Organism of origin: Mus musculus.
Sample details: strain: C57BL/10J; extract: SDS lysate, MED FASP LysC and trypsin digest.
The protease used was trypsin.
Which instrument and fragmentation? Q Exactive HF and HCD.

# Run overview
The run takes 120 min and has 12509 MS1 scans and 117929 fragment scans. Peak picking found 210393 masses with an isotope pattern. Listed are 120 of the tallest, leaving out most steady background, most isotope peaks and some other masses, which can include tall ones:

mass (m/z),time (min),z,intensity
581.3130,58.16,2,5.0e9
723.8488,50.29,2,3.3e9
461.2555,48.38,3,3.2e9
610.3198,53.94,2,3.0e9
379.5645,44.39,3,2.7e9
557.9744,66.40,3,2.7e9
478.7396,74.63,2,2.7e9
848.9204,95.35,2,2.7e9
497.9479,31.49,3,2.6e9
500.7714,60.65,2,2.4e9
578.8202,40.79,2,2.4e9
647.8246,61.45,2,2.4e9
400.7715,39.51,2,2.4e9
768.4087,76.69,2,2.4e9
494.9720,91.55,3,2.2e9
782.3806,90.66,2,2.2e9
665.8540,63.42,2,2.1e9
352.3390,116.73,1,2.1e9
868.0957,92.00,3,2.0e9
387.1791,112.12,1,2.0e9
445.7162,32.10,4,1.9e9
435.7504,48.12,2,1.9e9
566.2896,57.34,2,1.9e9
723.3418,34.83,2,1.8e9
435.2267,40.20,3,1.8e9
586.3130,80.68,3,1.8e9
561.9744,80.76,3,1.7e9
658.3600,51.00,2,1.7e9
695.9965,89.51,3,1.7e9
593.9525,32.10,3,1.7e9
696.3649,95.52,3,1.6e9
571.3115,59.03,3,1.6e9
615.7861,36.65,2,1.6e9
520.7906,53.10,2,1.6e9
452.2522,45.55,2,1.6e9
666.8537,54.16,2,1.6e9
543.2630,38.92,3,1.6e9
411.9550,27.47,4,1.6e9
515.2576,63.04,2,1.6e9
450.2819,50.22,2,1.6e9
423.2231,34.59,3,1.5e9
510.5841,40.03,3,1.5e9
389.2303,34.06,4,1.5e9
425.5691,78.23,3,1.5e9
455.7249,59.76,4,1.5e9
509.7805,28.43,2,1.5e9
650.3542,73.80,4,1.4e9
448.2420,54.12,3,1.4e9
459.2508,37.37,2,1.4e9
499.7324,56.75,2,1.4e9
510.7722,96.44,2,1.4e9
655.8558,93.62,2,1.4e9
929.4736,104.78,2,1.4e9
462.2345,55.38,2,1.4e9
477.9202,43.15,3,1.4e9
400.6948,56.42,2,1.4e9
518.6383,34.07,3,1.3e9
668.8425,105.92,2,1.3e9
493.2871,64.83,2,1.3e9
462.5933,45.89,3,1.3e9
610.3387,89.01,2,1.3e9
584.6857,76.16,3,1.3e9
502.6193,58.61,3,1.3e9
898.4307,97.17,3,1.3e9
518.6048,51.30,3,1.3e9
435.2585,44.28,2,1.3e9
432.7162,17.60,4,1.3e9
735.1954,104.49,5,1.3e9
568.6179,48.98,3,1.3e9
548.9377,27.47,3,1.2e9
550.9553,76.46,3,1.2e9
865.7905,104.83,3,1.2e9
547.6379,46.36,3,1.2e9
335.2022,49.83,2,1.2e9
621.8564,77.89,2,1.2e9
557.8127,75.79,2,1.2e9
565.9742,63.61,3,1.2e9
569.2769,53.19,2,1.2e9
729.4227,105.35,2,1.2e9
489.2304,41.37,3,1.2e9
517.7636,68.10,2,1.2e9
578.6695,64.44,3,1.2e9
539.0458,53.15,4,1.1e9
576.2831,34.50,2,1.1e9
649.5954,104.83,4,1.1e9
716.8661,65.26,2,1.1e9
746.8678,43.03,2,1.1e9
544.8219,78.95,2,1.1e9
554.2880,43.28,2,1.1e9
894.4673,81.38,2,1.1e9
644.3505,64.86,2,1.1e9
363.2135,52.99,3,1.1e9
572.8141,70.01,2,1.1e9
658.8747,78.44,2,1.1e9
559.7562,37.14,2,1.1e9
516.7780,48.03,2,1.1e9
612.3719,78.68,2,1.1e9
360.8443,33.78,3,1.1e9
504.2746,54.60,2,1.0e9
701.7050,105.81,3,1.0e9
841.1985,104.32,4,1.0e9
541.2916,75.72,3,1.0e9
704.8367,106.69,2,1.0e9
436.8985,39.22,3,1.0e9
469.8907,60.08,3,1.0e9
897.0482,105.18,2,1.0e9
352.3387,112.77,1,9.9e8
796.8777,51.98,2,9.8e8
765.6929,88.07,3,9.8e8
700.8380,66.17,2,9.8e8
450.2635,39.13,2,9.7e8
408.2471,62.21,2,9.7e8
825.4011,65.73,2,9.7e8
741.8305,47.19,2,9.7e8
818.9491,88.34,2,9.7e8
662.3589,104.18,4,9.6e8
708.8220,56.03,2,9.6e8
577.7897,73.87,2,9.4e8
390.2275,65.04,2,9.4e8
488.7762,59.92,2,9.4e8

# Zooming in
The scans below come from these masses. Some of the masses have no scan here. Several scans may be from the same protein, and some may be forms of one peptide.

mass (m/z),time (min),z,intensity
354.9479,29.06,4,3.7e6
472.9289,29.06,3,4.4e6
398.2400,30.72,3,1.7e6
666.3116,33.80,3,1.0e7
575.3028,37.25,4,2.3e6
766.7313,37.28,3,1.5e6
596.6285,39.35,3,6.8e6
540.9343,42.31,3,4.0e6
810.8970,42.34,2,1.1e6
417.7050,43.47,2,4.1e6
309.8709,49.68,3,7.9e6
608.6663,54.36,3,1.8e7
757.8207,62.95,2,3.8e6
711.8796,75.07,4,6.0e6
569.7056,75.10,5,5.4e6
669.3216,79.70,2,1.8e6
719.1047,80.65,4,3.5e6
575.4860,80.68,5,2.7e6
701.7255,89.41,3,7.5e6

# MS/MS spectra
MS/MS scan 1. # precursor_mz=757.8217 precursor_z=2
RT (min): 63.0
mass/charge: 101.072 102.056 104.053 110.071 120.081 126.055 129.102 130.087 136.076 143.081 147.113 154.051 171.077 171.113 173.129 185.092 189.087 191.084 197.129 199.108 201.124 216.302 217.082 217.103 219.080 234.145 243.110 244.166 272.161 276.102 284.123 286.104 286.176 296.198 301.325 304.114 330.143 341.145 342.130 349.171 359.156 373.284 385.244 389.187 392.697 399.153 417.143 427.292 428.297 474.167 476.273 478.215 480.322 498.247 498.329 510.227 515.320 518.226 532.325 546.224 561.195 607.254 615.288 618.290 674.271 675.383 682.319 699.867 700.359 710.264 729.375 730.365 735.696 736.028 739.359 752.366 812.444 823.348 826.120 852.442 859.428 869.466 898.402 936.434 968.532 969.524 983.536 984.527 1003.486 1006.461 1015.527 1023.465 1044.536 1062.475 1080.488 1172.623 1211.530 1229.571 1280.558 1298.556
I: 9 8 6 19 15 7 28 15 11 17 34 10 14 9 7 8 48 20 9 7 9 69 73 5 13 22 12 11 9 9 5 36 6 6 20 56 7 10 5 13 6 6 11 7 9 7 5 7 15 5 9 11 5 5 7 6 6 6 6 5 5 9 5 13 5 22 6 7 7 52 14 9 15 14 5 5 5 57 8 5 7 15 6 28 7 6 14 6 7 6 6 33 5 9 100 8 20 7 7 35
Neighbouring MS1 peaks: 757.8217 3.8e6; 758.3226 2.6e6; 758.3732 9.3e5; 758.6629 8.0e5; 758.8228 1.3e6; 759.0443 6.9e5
Fragment annotation: y1 = 147.113 | y2 = 234.145 | y3 = 349.171 | y4 = 478.215 | y5 = 607.254 | y6 = 710.264 | y7 = 823.348 | y8 = 936.434 | y9 = 1023.465 | y10 = 1080.488 | y11 = 1211.530 | y12 = 1298.556 | b2 = 217.082 | b3 = 304.114 | y1-H2O = 129.102 | y1-NH3 = 130.087 | y10-H2O = 1062.475 | y12-H2O = 1280.558 | b3-H2O = 286.104 | b4-H2O = 417.143 | b5-H2O = 474.167 | b6-H2O = 561.195 | a2 = 189.087 | int. SL-CO = 173.129 | int. SM-CO = 191.084 | int. SL = 201.124 | int. SM = 219.080 | int. SMG = 276.102 | int. MGSL = 389.187 | E immonium = 102.056 | M immonium = 104.053
Top candidate: SESMGSLLCEEDSK (99%)
Source protein: Sorbin and SH3 domain-containing protein 2 (Sorbs2, Q3UTJ2)

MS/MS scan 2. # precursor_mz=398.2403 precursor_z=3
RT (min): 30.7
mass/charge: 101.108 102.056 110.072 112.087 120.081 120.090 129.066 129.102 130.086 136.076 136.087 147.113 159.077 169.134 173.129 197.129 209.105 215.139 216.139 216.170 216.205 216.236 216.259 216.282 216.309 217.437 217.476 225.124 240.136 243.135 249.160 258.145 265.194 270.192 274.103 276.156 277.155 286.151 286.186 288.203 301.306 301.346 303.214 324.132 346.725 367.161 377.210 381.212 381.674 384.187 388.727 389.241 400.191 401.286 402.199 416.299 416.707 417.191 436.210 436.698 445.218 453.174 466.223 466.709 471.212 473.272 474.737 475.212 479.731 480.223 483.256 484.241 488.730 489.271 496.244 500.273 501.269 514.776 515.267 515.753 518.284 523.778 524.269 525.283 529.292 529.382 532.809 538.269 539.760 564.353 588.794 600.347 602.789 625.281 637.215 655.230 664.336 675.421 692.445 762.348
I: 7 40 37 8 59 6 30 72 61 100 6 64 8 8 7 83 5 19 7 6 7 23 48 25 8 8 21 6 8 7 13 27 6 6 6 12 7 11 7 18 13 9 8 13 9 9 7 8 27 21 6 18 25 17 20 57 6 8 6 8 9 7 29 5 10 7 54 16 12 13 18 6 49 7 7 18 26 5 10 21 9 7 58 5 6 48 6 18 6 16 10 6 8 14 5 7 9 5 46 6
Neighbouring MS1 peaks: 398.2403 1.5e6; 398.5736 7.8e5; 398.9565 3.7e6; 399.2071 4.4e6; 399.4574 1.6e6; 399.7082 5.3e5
Fragment annotation: y1 = 147.113 | y2 = 303.214 | y3 = 416.299 | y4 = 529.382 | y4^2 = 265.194 | y5 = 692.445 | y5^2 = 346.725 | y9^2 = 532.809 | b4 = 402.199 | b5 = 501.269 | b6 = 664.336 | y1-H2O = 129.102 | y1-NH3 = 130.086 | y2-NH3 = 286.186 | y5-NH3 = 675.421 | b4-H2O = 384.187 | b5-H2O = 483.256 | b5-NH3 = 484.241 | a1 = 101.108 | a5 = 473.272 | int. GDT = 274.103 | R-NH3 immonium = 112.087 | Y immonium = 136.076
Top candidate: KGDTVYILRK (99%)
Source protein: Sorbin and SH3 domain-containing protein 2 (Sorbs2, Q3UTJ2)

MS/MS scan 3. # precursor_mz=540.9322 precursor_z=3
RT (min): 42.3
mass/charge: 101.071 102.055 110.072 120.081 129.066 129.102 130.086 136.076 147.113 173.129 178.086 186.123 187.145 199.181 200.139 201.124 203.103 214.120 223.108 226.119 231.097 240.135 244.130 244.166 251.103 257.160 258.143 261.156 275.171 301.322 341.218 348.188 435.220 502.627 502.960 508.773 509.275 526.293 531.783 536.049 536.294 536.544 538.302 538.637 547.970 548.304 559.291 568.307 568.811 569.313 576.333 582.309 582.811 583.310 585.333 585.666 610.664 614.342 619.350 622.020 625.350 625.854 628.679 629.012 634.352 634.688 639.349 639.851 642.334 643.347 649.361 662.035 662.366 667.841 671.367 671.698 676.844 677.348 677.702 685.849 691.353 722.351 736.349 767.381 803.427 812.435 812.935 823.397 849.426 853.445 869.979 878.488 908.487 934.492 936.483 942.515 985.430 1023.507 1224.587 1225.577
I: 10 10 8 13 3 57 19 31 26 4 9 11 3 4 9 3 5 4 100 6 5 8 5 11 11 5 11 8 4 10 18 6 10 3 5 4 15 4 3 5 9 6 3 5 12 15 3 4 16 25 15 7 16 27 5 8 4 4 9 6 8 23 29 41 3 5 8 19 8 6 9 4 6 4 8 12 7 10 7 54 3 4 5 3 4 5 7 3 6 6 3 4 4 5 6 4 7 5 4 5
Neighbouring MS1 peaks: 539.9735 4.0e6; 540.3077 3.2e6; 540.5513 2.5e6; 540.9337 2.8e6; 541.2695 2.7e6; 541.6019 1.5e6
Fragment annotation: y1 = 147.113 | y2 = 261.156 | y3 = 348.188 | y4 = 435.220 | y5 = 548.304 | y11^2 = 642.334 | y12^2 = 685.849 | y13^2 = 767.381 | b2 = 251.103 | y1-H2O = 129.102 | y1-NH3 = 130.086 | y2-NH3 = 244.130 | y12-H2O^2 = 676.844 | a2 = 223.108 | Y immonium = 136.076 | y12-H2O^2 isotope = 677.348
Top candidate: SYSSDRIYTLSSNK (99%)
Source protein: Sorbin and SH3 domain-containing protein 2 (Sorbs2, Q3UTJ2)

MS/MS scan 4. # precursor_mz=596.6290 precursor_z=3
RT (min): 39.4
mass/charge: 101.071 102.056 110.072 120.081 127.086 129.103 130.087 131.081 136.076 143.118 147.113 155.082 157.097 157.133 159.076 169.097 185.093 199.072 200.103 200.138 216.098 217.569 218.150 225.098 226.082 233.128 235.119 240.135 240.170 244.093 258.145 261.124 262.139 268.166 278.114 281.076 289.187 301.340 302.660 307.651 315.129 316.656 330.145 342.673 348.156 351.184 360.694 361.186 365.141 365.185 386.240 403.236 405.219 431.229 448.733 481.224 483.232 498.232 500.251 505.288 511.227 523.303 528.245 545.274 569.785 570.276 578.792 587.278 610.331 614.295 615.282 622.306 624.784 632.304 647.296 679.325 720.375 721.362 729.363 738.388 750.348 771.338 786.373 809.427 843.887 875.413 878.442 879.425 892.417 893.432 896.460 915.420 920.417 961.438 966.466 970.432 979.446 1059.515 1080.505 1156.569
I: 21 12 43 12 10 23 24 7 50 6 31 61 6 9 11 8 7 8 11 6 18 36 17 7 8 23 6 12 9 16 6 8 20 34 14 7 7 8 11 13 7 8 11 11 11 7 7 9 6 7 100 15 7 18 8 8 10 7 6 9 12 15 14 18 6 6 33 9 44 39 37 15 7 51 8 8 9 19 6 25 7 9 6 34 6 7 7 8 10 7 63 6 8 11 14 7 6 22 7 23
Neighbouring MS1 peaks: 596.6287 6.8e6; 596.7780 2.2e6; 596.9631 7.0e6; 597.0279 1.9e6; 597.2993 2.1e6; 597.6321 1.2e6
Fragment annotation: y1 = 147.113 | y2 = 218.150 | y3 = 289.187 | y4 = 386.240 | y5 = 523.303 | y6 = 610.331 | y7 = 738.388 | y8 = 809.427 | y8^2 = 405.219 | y9 = 896.460 | y9^2 = 448.733 | y10 = 1059.515 | y11 = 1156.569 | y11^2 = 578.792 | y12^2 = 622.306 | y13^2 = 679.325 | b2 = 155.082 | b3 = 268.166 | b4 = 431.229 | b5 = 545.274 | b6 = 632.304 | b7 = 729.363 | b8 = 892.417 | b9 = 979.446 | b14^2 = 750.348 | y1-H2O = 129.103 | y1-NH3 = 130.087 | y2-H2O = 200.138 | y7-H2O = 720.375 | y7-NH3 = 721.362 | y7-H2O^2 = 360.694 | y7-NH3^2 = 361.186 | y9-H2O = 878.442 | y9-NH3 = 879.425 | y11-H2O^2 = 569.785 | y11-NH3^2 = 570.276 | b5-NH3 = 528.245 | b6-H2O = 614.295 | b6-NH3 = 615.282 | b9-H2O = 961.438 | a2 = 127.086 | a3 = 240.170 | a4 = 403.236 | int. SA-CO = 131.081 | int. SP-CO = 157.097 | int. SA = 159.076 | int. PA = 169.097 | int. SP = 185.093 | int. AQ = 200.103 | int. QS = 216.098 | int. SH = 225.098 | int. PY-CO = 233.128 | int. HP = 235.119 | int. PAA = 240.135 | int. PY = 261.124 | int. YN = 278.114 | int. SPY-H2O = 330.145 | int. SPY = 348.156 | Q immonium = 101.071 | H immonium = 110.072 | Y immonium = 136.076
Top candidate: PGLYNSPYSAQSHPAAK (99%)
Source protein: Sorbin and SH3 domain-containing protein 2 (Sorbs2, Q3UTJ2)

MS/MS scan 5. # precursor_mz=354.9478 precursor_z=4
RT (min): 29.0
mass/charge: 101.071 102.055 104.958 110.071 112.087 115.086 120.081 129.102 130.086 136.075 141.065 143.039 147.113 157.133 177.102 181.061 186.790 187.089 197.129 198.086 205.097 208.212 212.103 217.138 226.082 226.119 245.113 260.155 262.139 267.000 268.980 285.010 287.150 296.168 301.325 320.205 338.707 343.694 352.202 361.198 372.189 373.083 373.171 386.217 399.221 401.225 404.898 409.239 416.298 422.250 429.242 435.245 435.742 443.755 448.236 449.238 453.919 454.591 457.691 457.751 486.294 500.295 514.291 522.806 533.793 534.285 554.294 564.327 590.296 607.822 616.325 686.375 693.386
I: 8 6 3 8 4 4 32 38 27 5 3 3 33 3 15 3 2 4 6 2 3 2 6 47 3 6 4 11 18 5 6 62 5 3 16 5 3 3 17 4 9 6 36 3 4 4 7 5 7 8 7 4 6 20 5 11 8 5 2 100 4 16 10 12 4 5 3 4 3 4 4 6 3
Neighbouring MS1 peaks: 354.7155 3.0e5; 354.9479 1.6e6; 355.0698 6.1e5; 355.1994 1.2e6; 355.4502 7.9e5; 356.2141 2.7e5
Fragment annotation: y1 = 147.113 | y2 = 262.139 | y7^2 = 435.742 | y10^3 = 404.898 | y11^3 = 453.919 | b2 = 205.097 | b3 = 361.198 | b6^2 = 352.202 | b8^2 = 457.751 | b9^2 = 514.291 | y1-H2O = 129.102 | y1-NH3 = 130.086 | y2-NH3 = 245.113 | y3-H2O = 372.189 | y3-NH3 = 373.171 | b2-H2O = 187.089 | b6-NH3 = 686.375 | b6-NH3^2 = 343.694 | b8-NH3^2 = 449.238 | a2 = 177.102 | int. PN = 212.103 | Q immonium = 101.071 | R-NH3 immonium = 112.087 | F immonium = 120.081
Top candidate: GFRSVRPNLQDK (99%)
Source protein: Sorbin and SH3 domain-containing protein 2 (Sorbs2, Q3UTJ2)

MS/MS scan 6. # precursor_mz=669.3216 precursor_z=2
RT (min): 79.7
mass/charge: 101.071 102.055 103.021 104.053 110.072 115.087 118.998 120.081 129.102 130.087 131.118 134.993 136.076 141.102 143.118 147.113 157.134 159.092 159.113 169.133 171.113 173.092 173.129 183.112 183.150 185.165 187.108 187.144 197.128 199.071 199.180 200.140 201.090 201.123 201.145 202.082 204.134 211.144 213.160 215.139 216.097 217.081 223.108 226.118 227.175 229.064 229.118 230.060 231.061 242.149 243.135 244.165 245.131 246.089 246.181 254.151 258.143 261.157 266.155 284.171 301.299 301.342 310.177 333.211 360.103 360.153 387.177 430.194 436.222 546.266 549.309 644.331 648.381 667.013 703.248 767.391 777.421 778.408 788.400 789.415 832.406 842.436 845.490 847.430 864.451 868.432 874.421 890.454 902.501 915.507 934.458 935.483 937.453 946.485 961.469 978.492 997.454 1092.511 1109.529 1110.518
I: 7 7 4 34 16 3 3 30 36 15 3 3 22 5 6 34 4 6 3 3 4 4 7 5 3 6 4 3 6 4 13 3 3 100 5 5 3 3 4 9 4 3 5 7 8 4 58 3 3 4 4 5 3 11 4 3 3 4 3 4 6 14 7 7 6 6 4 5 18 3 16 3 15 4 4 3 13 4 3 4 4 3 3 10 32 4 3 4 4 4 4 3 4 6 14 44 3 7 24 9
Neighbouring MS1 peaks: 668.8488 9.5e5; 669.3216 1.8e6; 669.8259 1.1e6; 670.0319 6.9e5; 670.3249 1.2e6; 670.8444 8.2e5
Fragment annotation: y1 = 147.113 | y2 = 246.181 | y3 = 333.211 | y4 = 436.222 | y5 = 549.309 | y6 = 648.381 | y7 = 777.421 | y8 = 864.451 | y9 = 978.492 | y10 = 1109.529 | b2 = 229.118 | b3 = 360.153 | y1-H2O = 129.102 | y1-NH3 = 130.087 | y8-NH3 = 847.430 | y9-NH3 = 961.469 | y10-NH3 = 1092.511 | y10-H2O^2 = 546.266 | a2 = 201.123 | int. SV-CO = 159.113 | int. VI-CO = 185.165 | int. SV = 187.108 | int. SE-H2O = 199.071 | int. NS = 202.082 | int. VI = 213.160 | int. SE = 217.081 | int. LM = 245.131 | int. MN = 246.089 | int. NSEV = 430.194 | E immonium = 102.055 | M immonium = 104.053
Top candidate: DLMNSEVICSVK (90%)
Source protein: Sorbin and SH3 domain-containing protein 2 (Sorbs2, Q3UTJ2)

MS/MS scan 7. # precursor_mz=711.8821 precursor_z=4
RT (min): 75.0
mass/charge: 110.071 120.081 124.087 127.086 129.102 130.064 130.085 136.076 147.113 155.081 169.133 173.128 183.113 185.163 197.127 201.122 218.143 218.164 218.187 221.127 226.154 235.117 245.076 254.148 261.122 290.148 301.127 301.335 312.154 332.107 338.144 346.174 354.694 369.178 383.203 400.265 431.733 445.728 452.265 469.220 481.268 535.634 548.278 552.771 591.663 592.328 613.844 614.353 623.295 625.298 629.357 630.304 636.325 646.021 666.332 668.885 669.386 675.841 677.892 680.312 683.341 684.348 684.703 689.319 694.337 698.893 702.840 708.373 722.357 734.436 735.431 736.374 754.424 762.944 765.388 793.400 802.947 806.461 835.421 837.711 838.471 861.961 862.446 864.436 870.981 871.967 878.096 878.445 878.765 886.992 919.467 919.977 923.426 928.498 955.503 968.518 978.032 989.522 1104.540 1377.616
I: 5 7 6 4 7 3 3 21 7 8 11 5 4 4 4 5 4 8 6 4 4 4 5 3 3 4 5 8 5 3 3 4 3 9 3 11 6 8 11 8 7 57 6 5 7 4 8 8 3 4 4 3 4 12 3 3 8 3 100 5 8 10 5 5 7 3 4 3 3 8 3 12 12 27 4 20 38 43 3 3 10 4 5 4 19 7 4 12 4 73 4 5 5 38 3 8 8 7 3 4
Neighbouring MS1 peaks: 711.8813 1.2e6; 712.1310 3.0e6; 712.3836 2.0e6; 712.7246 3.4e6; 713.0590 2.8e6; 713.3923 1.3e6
Fragment annotation: y1 = 147.113 | y3 = 400.265 | y5 = 614.353 | y11^2 = 629.357 | y12^2 = 677.892 | y12^3 = 452.265 | y13^2 = 734.436 | y14^2 = 762.944 | y15^2 = 806.461 | y16^2 = 870.981 | y17^2 = 928.498 | y18^2 = 978.032 | y19^3 = 684.703 | b4 = 469.220 | b4^2 = 235.117 | b6 = 623.295 | b6^2 = 312.154 | b7 = 736.374 | b8 = 793.400 | b9^2 = 445.728 | b10 = 989.522 | b11 = 1104.540 | b11^2 = 552.771 | b14^2 = 689.319 | y1-H2O = 129.102 | y1-NH3 = 130.085 | y2-H2O = 226.154 | y12-H2O^2 = 668.885 | y12-NH3^2 = 669.386 | y14-NH3^2 = 754.424 | y17-NH3^2 = 919.977 | b14-H2O^2 = 680.312 | int. PG-CO = 127.086 | int. PG = 155.081 | int. PV-CO = 169.133 | int. TV-CO = 173.128 | int. TV-H2O = 183.113 | int. PV = 197.127 | int. TV = 201.122 | int. DE = 245.076 | int. GPV = 254.148 | int. YP = 261.122 | int. HY = 301.127 | int. DES = 332.107 | int. GPVD = 369.178 | H immonium = 110.071 | Y immonium = 136.076
Top candidate: APHYPGIGPVDESGIPTAIRTTVDRPK (99%)
Source protein: Sorbin and SH3 domain-containing protein 2 (Sorbs2, Q3UTJ2)

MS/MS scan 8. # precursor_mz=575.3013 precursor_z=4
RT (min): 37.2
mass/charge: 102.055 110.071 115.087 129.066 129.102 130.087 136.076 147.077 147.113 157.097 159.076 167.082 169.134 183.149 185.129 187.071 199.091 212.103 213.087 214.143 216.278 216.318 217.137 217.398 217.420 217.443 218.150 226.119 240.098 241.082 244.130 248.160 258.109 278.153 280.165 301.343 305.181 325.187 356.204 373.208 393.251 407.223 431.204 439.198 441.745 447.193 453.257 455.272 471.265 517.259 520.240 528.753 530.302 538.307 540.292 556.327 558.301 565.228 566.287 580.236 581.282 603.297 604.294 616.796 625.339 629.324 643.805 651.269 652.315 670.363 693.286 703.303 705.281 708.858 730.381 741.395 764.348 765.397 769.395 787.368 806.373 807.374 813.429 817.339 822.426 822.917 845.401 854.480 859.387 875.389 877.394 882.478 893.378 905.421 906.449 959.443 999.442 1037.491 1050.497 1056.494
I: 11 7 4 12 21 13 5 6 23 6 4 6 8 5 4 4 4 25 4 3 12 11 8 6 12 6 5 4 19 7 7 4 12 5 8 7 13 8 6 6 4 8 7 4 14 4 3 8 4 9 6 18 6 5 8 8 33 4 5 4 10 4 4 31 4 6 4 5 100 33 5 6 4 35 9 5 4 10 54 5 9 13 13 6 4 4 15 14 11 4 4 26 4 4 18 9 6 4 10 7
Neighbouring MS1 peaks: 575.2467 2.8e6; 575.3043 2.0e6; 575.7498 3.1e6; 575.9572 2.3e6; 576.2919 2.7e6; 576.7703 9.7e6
Fragment annotation: y1 = 147.113 | y2 = 218.150 | y3 = 305.181 | y5 = 517.259 | y6 = 604.294 | y11^2 = 581.282 | y12^2 = 616.796 | y13^2 = 652.315 | y14^2 = 708.858 | y15^2 = 765.397 | y16^2 = 822.426 | b4 = 471.265 | b5 = 558.301 | b7 = 769.395 | b8 = 882.478 | b8^2 = 441.745 | y1-H2O = 129.102 | y1-NH3 = 130.087 | y13-NH3^2 = 643.805 | b4-H2O = 453.257 | b5-H2O = 540.292 | a5 = 530.302 | a7 = 741.395 | a8 = 854.480 | int. AG = 129.066 | int. SA = 159.076 | int. LA = 185.129 | int. PN = 212.103 | int. PD = 213.087 | int. PNL = 325.187 | int. AAGR = 356.204 | E immonium = 102.055
Top candidate: RVQSSPNLLAAGRESQSPDSAK (99%)
Source protein: a variant or close relative of Sorbin and SH3 domain-containing protein 2 (Sorbs2, Q3UTJ2)
Further peaks fit a co-eluting peptide: VGSVLQEGCEK, charge 2, m/z 574.78; its peaks: b2 = 157.097 | b3 = 244.130 | y5 = 565.228 | y6 = 693.286 | y7 = 806.373

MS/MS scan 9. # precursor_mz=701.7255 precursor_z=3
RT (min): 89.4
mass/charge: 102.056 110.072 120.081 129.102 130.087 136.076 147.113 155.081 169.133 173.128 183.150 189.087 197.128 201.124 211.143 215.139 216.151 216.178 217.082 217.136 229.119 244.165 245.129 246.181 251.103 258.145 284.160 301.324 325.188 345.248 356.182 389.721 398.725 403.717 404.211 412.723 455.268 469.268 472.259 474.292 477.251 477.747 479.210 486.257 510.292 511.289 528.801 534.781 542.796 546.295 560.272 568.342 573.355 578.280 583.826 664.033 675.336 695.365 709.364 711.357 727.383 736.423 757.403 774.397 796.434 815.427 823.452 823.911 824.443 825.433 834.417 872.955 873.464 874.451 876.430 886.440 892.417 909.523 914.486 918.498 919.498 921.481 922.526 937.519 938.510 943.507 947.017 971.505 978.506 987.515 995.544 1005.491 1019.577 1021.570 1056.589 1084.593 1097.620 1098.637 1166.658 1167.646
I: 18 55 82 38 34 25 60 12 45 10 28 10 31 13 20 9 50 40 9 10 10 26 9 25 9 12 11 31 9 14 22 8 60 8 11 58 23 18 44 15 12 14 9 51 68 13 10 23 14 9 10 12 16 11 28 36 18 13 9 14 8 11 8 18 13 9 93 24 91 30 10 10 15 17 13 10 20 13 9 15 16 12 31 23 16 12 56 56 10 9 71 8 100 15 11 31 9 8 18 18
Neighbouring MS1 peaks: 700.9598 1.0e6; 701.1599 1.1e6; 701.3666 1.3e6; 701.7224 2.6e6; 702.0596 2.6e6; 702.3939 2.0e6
Fragment annotation: y1 = 147.113 | y2 = 246.181 | y3 = 345.248 | y3^2 = 173.128 | y4 = 474.292 | y5 = 573.355 | y6 = 736.423 | y7 = 823.452 | y8 = 922.526 | y9 = 1019.577 | y9^2 = 510.292 | y10 = 1166.658 | y10^2 = 583.826 | y16^2 = 918.498 | y17^2 = 947.017 | y18^2 = 995.544 | y18^3 = 664.033 | b2 = 211.143 | b8 = 824.443 | b8^2 = 412.723 | b9 = 937.519 | b9^2 = 469.268 | b10 = 1084.593 | b10^2 = 542.796 | b15^2 = 815.427 | y1-H2O = 129.102 | y1-NH3 = 130.087 | y17-NH3^2 = 938.510 | b8-H2O^2 = 403.717 | b8-NH3^2 = 404.211 | b9-H2O = 919.498 | b14-NH3^2 = 757.403 | a2 = 183.150 | a9 = 909.523 | a10 = 1056.589 | int. PG = 155.081 | int. PV-CO = 169.133 | int. PV = 197.128 | int. VE-CO = 201.124 | int. FP-CO = 217.136 | int. VE = 229.119 | int. FP = 245.129 | int. SY = 251.103 | int. PVS = 284.160 | int. SYVE = 479.210 | int. PVSYV = 546.295 | int. PVSYVE = 675.336 | E immonium = 102.056 | F immonium = 120.081 | Y immonium = 136.076
Top candidate: IPGTNRQGIFPVSYVEVVK (99%)
Source protein: Sorbin and SH3 domain-containing protein 2 (Sorbs2, Q3UTJ2)

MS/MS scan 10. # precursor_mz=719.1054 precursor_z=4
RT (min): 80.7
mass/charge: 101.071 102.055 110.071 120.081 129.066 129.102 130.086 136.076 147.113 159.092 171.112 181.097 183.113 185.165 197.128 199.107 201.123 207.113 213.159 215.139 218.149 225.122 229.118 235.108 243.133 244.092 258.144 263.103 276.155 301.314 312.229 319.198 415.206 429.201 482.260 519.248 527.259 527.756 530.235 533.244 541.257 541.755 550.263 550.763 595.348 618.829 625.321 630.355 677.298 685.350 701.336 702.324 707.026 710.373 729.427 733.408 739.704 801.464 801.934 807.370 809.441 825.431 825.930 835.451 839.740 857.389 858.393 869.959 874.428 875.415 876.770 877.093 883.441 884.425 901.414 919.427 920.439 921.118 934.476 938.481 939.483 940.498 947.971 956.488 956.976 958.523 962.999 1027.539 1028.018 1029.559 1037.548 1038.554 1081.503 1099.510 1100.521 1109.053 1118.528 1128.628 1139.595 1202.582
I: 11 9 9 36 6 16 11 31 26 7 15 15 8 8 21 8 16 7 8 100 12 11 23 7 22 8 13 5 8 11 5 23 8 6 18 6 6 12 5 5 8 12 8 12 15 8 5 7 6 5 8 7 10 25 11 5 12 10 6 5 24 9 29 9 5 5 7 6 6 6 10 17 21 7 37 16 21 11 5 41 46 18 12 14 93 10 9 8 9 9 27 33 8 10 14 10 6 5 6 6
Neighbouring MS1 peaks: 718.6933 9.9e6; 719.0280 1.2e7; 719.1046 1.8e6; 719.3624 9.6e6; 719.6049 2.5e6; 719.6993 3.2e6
Fragment annotation: y1 = 147.113 | y2 = 276.155 | y5 = 625.321 | y7 = 835.451 | y15^2 = 869.959 | y16^2 = 934.476 | y17^2 = 962.999 | y18^2 = 1027.539 | y18^3 = 685.350 | y19^2 = 1109.053 | y19^3 = 739.704 | y21^3 = 839.740 | b2 = 229.118 | y1-H2O = 129.102 | y1-NH3 = 130.086 | y2-H2O = 258.144 | a2 = 201.123 | Q immonium = 101.071 | E immonium = 102.055 | H immonium = 110.071 | F immonium = 120.081 | Y immonium = 136.076 | W immonium = 159.092
Top candidate: IDQNWYEGEHHGRVGIFPISYVEK (90%)
Source protein: Sorbin and SH3 domain-containing protein 2 (Sorbs2, Q3UTJ2)
Further peaks fit a co-eluting peptide: EIFDSRGNPTVEVDLYTAK, charge 3, m/z 718.69; its peaks: y2 = 218.149 | b2 = 243.133 | y3 = 319.198 | y4 = 482.260 | y6 = 710.373 | y7 = 809.441 | b8 = 919.427 | y8 = 938.481 | y9 = 1037.548

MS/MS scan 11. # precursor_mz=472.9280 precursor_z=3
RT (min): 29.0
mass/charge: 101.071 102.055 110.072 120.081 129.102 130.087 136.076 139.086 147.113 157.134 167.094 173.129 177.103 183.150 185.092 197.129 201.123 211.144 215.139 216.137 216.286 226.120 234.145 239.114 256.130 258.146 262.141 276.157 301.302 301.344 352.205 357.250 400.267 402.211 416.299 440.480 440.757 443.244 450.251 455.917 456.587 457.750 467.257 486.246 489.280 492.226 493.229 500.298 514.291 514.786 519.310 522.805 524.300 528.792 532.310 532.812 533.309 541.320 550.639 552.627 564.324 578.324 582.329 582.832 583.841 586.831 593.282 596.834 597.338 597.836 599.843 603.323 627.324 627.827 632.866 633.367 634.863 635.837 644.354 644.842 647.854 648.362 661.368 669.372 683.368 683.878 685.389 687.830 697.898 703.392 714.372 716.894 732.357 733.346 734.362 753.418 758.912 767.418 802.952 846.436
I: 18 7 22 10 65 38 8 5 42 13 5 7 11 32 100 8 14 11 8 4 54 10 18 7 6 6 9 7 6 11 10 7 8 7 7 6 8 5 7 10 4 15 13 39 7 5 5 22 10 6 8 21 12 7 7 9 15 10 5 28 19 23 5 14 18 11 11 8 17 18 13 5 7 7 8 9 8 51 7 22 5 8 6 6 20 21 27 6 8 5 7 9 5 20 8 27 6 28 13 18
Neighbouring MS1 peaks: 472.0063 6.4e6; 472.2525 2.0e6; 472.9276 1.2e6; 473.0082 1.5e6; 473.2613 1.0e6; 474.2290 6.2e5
Same neutral mass as scan 5, in a different charge state and at about the same time. Shared peaks include that scan's b6^2, b8^2, b9^2, y1 and y2.
Fragment annotation: y1 = 147.113 | y2 = 262.141 | y6 = 714.372 | y9^2 = 528.792 | b6 = 703.392 | b6^2 = 352.205 | b8^2 = 457.750 | b9^2 = 514.291 | b10^2 = 578.324 | b11^2 = 635.837 | y1-H2O = 129.102 | y1-NH3 = 130.087 | y10-H2O^2 = 597.836 | b6-H2O = 685.389 | b11-NH3^2 = 627.324 | a2 = 177.103 | prec-NH3^3 = 467.257 | Q immonium = 101.071 | F immonium = 120.081 | b11-NH3^2 isotope = 627.827
Top candidate: GFRSVRPNLQDK (99%)
Source protein: Sorbin and SH3 domain-containing protein 2 (Sorbs2, Q3UTJ2)

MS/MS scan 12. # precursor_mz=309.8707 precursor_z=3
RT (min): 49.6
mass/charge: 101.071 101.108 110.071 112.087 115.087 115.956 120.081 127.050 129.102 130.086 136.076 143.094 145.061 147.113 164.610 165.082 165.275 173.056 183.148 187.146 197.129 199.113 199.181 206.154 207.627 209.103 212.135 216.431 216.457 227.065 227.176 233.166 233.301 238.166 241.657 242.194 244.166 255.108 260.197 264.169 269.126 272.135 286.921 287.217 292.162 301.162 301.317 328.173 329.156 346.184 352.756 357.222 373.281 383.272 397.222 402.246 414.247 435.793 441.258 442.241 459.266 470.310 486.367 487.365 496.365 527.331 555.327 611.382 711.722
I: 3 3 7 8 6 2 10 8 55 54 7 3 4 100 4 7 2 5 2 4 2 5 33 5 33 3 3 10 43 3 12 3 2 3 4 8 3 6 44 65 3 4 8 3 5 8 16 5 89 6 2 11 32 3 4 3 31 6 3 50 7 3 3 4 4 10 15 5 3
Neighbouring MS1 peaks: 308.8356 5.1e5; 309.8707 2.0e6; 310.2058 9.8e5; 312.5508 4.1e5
Fragment annotation: y1 = 147.113 | y2 = 260.197 | y3 = 373.281 | y3^2 = 187.146 | y4 = 486.367 | y7^2 = 435.793 | b2 = 173.056 | b3 = 329.156 | b3^2 = 165.082 | b4 = 442.241 | b5 = 555.327 | y1-H2O = 129.102 | y1-NH3 = 130.086 | a2 = 145.061 | a3 = 301.162 | a4 = 414.247 | a5 = 527.331 | int. II-CO = 199.181 | int. II = 227.176 | int. DR = 272.135 | K immonium = 101.108 | R-NH3 immonium = 112.087
Top candidate: GDRIILLK (99%)
Source protein: Sorbin and SH3 domain-containing protein 2 (Sorbs2, Q3UTJ2)

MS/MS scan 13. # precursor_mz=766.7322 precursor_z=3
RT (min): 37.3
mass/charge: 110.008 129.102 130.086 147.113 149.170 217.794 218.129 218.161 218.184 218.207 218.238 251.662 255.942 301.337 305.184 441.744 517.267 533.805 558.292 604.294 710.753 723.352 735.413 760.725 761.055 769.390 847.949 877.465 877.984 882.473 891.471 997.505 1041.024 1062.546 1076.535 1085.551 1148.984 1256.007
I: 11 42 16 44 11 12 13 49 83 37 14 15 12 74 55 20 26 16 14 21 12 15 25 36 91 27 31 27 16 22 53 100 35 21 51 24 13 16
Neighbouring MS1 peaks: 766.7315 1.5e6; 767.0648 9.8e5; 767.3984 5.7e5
The same neutral mass as scan 8, in a different charge state and at about the same time. The peaks in common include scan 8's b5, b7, b8, b8^2, y1, y3, y5 and y6.
Fragment annotation: y1 = 147.113 | y3 = 305.184 | y5 = 517.267 | y6 = 604.294 | b5 = 558.292 | b7 = 769.390 | b8 = 882.473 | b8^2 = 441.744 | b10^2 = 533.805 | b16^2 = 847.949 | b17^2 = 891.471 | b19^2 = 997.505 | b20^2 = 1041.024 | b21^2 = 1076.535 | y1-H2O = 129.102 | y1-NH3 = 130.086 | y21-H2O^2 = 1062.546 | prec-H2O^3 = 760.725 | prec-NH3^3 = 761.055
Top candidate: RVQSSPNLLAAGRESQSPDSAK (90%)
Source protein: a variant or close relative of Sorbin and SH3 domain-containing protein 2 (Sorbs2, Q3UTJ2)

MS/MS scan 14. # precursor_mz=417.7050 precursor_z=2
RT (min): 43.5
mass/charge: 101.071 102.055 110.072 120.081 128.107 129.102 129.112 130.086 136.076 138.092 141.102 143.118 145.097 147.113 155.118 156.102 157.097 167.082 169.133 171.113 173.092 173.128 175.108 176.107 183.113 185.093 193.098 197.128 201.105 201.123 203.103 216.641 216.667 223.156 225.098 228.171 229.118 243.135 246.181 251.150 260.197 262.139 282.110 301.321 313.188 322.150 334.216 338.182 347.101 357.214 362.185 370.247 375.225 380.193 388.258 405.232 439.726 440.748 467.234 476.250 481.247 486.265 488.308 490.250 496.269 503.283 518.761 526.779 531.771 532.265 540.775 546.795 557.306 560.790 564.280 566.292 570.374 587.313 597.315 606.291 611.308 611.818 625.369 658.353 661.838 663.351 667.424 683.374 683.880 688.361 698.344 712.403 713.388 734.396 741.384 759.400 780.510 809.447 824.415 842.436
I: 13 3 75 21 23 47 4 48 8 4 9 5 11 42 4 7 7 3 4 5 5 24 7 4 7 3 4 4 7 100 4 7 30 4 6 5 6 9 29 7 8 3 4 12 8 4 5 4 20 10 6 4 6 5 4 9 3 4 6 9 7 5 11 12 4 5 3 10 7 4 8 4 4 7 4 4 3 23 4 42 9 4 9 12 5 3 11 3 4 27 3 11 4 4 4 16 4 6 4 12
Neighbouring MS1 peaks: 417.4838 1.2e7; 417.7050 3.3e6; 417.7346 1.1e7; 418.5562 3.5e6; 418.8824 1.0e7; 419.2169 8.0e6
Fragment annotation: y1 = 147.113 | y2 = 260.197 | y3 = 388.258 | y4 = 503.283 | y5 = 606.291 | b2 = 229.118 | y1-H2O = 129.102 | y1-NH3 = 130.086 | y3-H2O = 370.247 | a2 = 201.123 | int. CDQ = 347.101 | Q immonium = 101.071
Top candidate: DICDQIK (95%)
Source protein: Sorbin and SH3 domain-containing protein 2 (Sorbs2, Q3UTJ2)

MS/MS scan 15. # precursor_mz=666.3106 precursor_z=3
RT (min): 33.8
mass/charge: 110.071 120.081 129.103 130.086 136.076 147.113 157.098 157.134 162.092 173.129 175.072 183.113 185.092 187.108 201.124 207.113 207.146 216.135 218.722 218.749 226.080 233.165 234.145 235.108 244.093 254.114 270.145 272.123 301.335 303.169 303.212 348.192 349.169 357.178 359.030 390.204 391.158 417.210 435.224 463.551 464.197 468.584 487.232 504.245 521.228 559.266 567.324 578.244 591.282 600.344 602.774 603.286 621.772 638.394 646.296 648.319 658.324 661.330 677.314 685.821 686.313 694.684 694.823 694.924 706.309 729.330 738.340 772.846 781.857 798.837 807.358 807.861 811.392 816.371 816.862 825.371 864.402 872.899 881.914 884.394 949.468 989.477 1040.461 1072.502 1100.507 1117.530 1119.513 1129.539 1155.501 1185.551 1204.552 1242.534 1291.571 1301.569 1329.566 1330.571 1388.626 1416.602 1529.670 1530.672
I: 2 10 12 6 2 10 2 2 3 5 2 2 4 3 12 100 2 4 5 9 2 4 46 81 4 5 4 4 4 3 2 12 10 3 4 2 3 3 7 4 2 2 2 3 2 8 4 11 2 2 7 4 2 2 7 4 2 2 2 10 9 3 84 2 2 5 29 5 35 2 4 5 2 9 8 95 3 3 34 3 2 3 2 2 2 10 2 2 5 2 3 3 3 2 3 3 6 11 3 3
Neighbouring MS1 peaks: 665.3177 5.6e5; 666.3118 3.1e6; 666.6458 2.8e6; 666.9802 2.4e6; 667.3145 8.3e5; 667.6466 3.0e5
Fragment annotation: y1 = 147.113 | y2 = 234.145 | y3 = 349.169 | y4 = 464.197 | y6 = 578.244 | y7 = 706.309 | y11 = 1117.530 | y11^2 = 559.266 | y12 = 1204.552 | y12^2 = 602.774 | y13^2 = 646.296 | y14 = 1388.626 | y14^2 = 694.823 | y15^2 = 738.340 | y16^2 = 781.857 | y17^2 = 825.371 | y18^2 = 881.914 | b2 = 235.108 | b3 = 348.192 | b4 = 435.224 | y1-H2O = 129.103 | y1-NH3 = 130.086 | y2-H2O = 216.135 | y11-NH3 = 1100.507 | y14-H2O^2 = 685.821 | y14-NH3^2 = 686.313 | y15-H2O^2 = 729.330 | y16-H2O^2 = 772.846 | y17-NH3^2 = 816.862 | y18-H2O^2 = 872.899 | b4-H2O = 417.210 | b5-H2O = 504.245 | b6-H2O = 591.282 | b17-NH3^2 = 816.371 | a2 = 207.113 | int. SP-CO = 157.098 | int. IS-CO = 173.129 | int. SS = 175.072 | int. IS-H2O = 183.113 | int. SP = 185.092 | int. IS = 201.124 | int. SSP-H2O = 254.114 | int. SSP = 272.123 | F immonium = 120.081
Top candidate: SFISSSPSSPSRAQGGDDSK (99%)
Source protein: Sorbin and SH3 domain-containing protein 2 (Sorbs2, Q3UTJ2)

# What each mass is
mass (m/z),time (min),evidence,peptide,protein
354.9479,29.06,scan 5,GFRSVRPNLQDK,Sorbs2
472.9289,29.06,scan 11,GFRSVRPNLQDK,Sorbs2
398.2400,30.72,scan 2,KGDTVYILRK,Sorbs2
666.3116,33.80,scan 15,SFISSSPSSPSRAQGGDDSK,Sorbs2
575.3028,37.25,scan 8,RVQSSPNLLAAGRESQSPDSAK,a variant or close relative of Sorbs2
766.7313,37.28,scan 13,RVQSSPNLLAAGRESQSPDSAK,a variant or close relative of Sorbs2
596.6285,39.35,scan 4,PGLYNSPYSAQSHPAAK,Sorbs2
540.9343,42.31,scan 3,SYSSDRIYTLSSNK,Sorbs2
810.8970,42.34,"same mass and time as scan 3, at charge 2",SYSSDRIYTLSSNK,Sorbs2
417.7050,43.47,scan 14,DICDQIK,Sorbs2
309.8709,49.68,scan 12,GDRIILLK,Sorbs2
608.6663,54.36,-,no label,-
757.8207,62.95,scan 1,SESMGSLLCEEDSK,Sorbs2
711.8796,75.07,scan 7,APHYPGIGPVDESGIPTAIRTTVDRPK,Sorbs2
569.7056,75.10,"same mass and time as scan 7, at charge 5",APHYPGIGPVDESGIPTAIRTTVDRPK,Sorbs2
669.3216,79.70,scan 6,DLMNSEVICSVK,Sorbs2
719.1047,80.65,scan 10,IDQNWYEGEHHGRVGIFPISYVEK,Sorbs2
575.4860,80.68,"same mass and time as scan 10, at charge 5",IDQNWYEGEHHGRVGIFPISYVEK,Sorbs2
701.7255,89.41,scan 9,IPGTNRQGIFPVSYVEVVK,Sorbs2

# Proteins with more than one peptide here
- Scans 1, 2, 3, 4, 5, 6, 7, 8, 9, 10, 11, 12, 13, 14 and 15: 13 peptides of Sorbin and SH3 domain-containing protein 2 (Sorbs2, Q3UTJ2) or of its close relatives.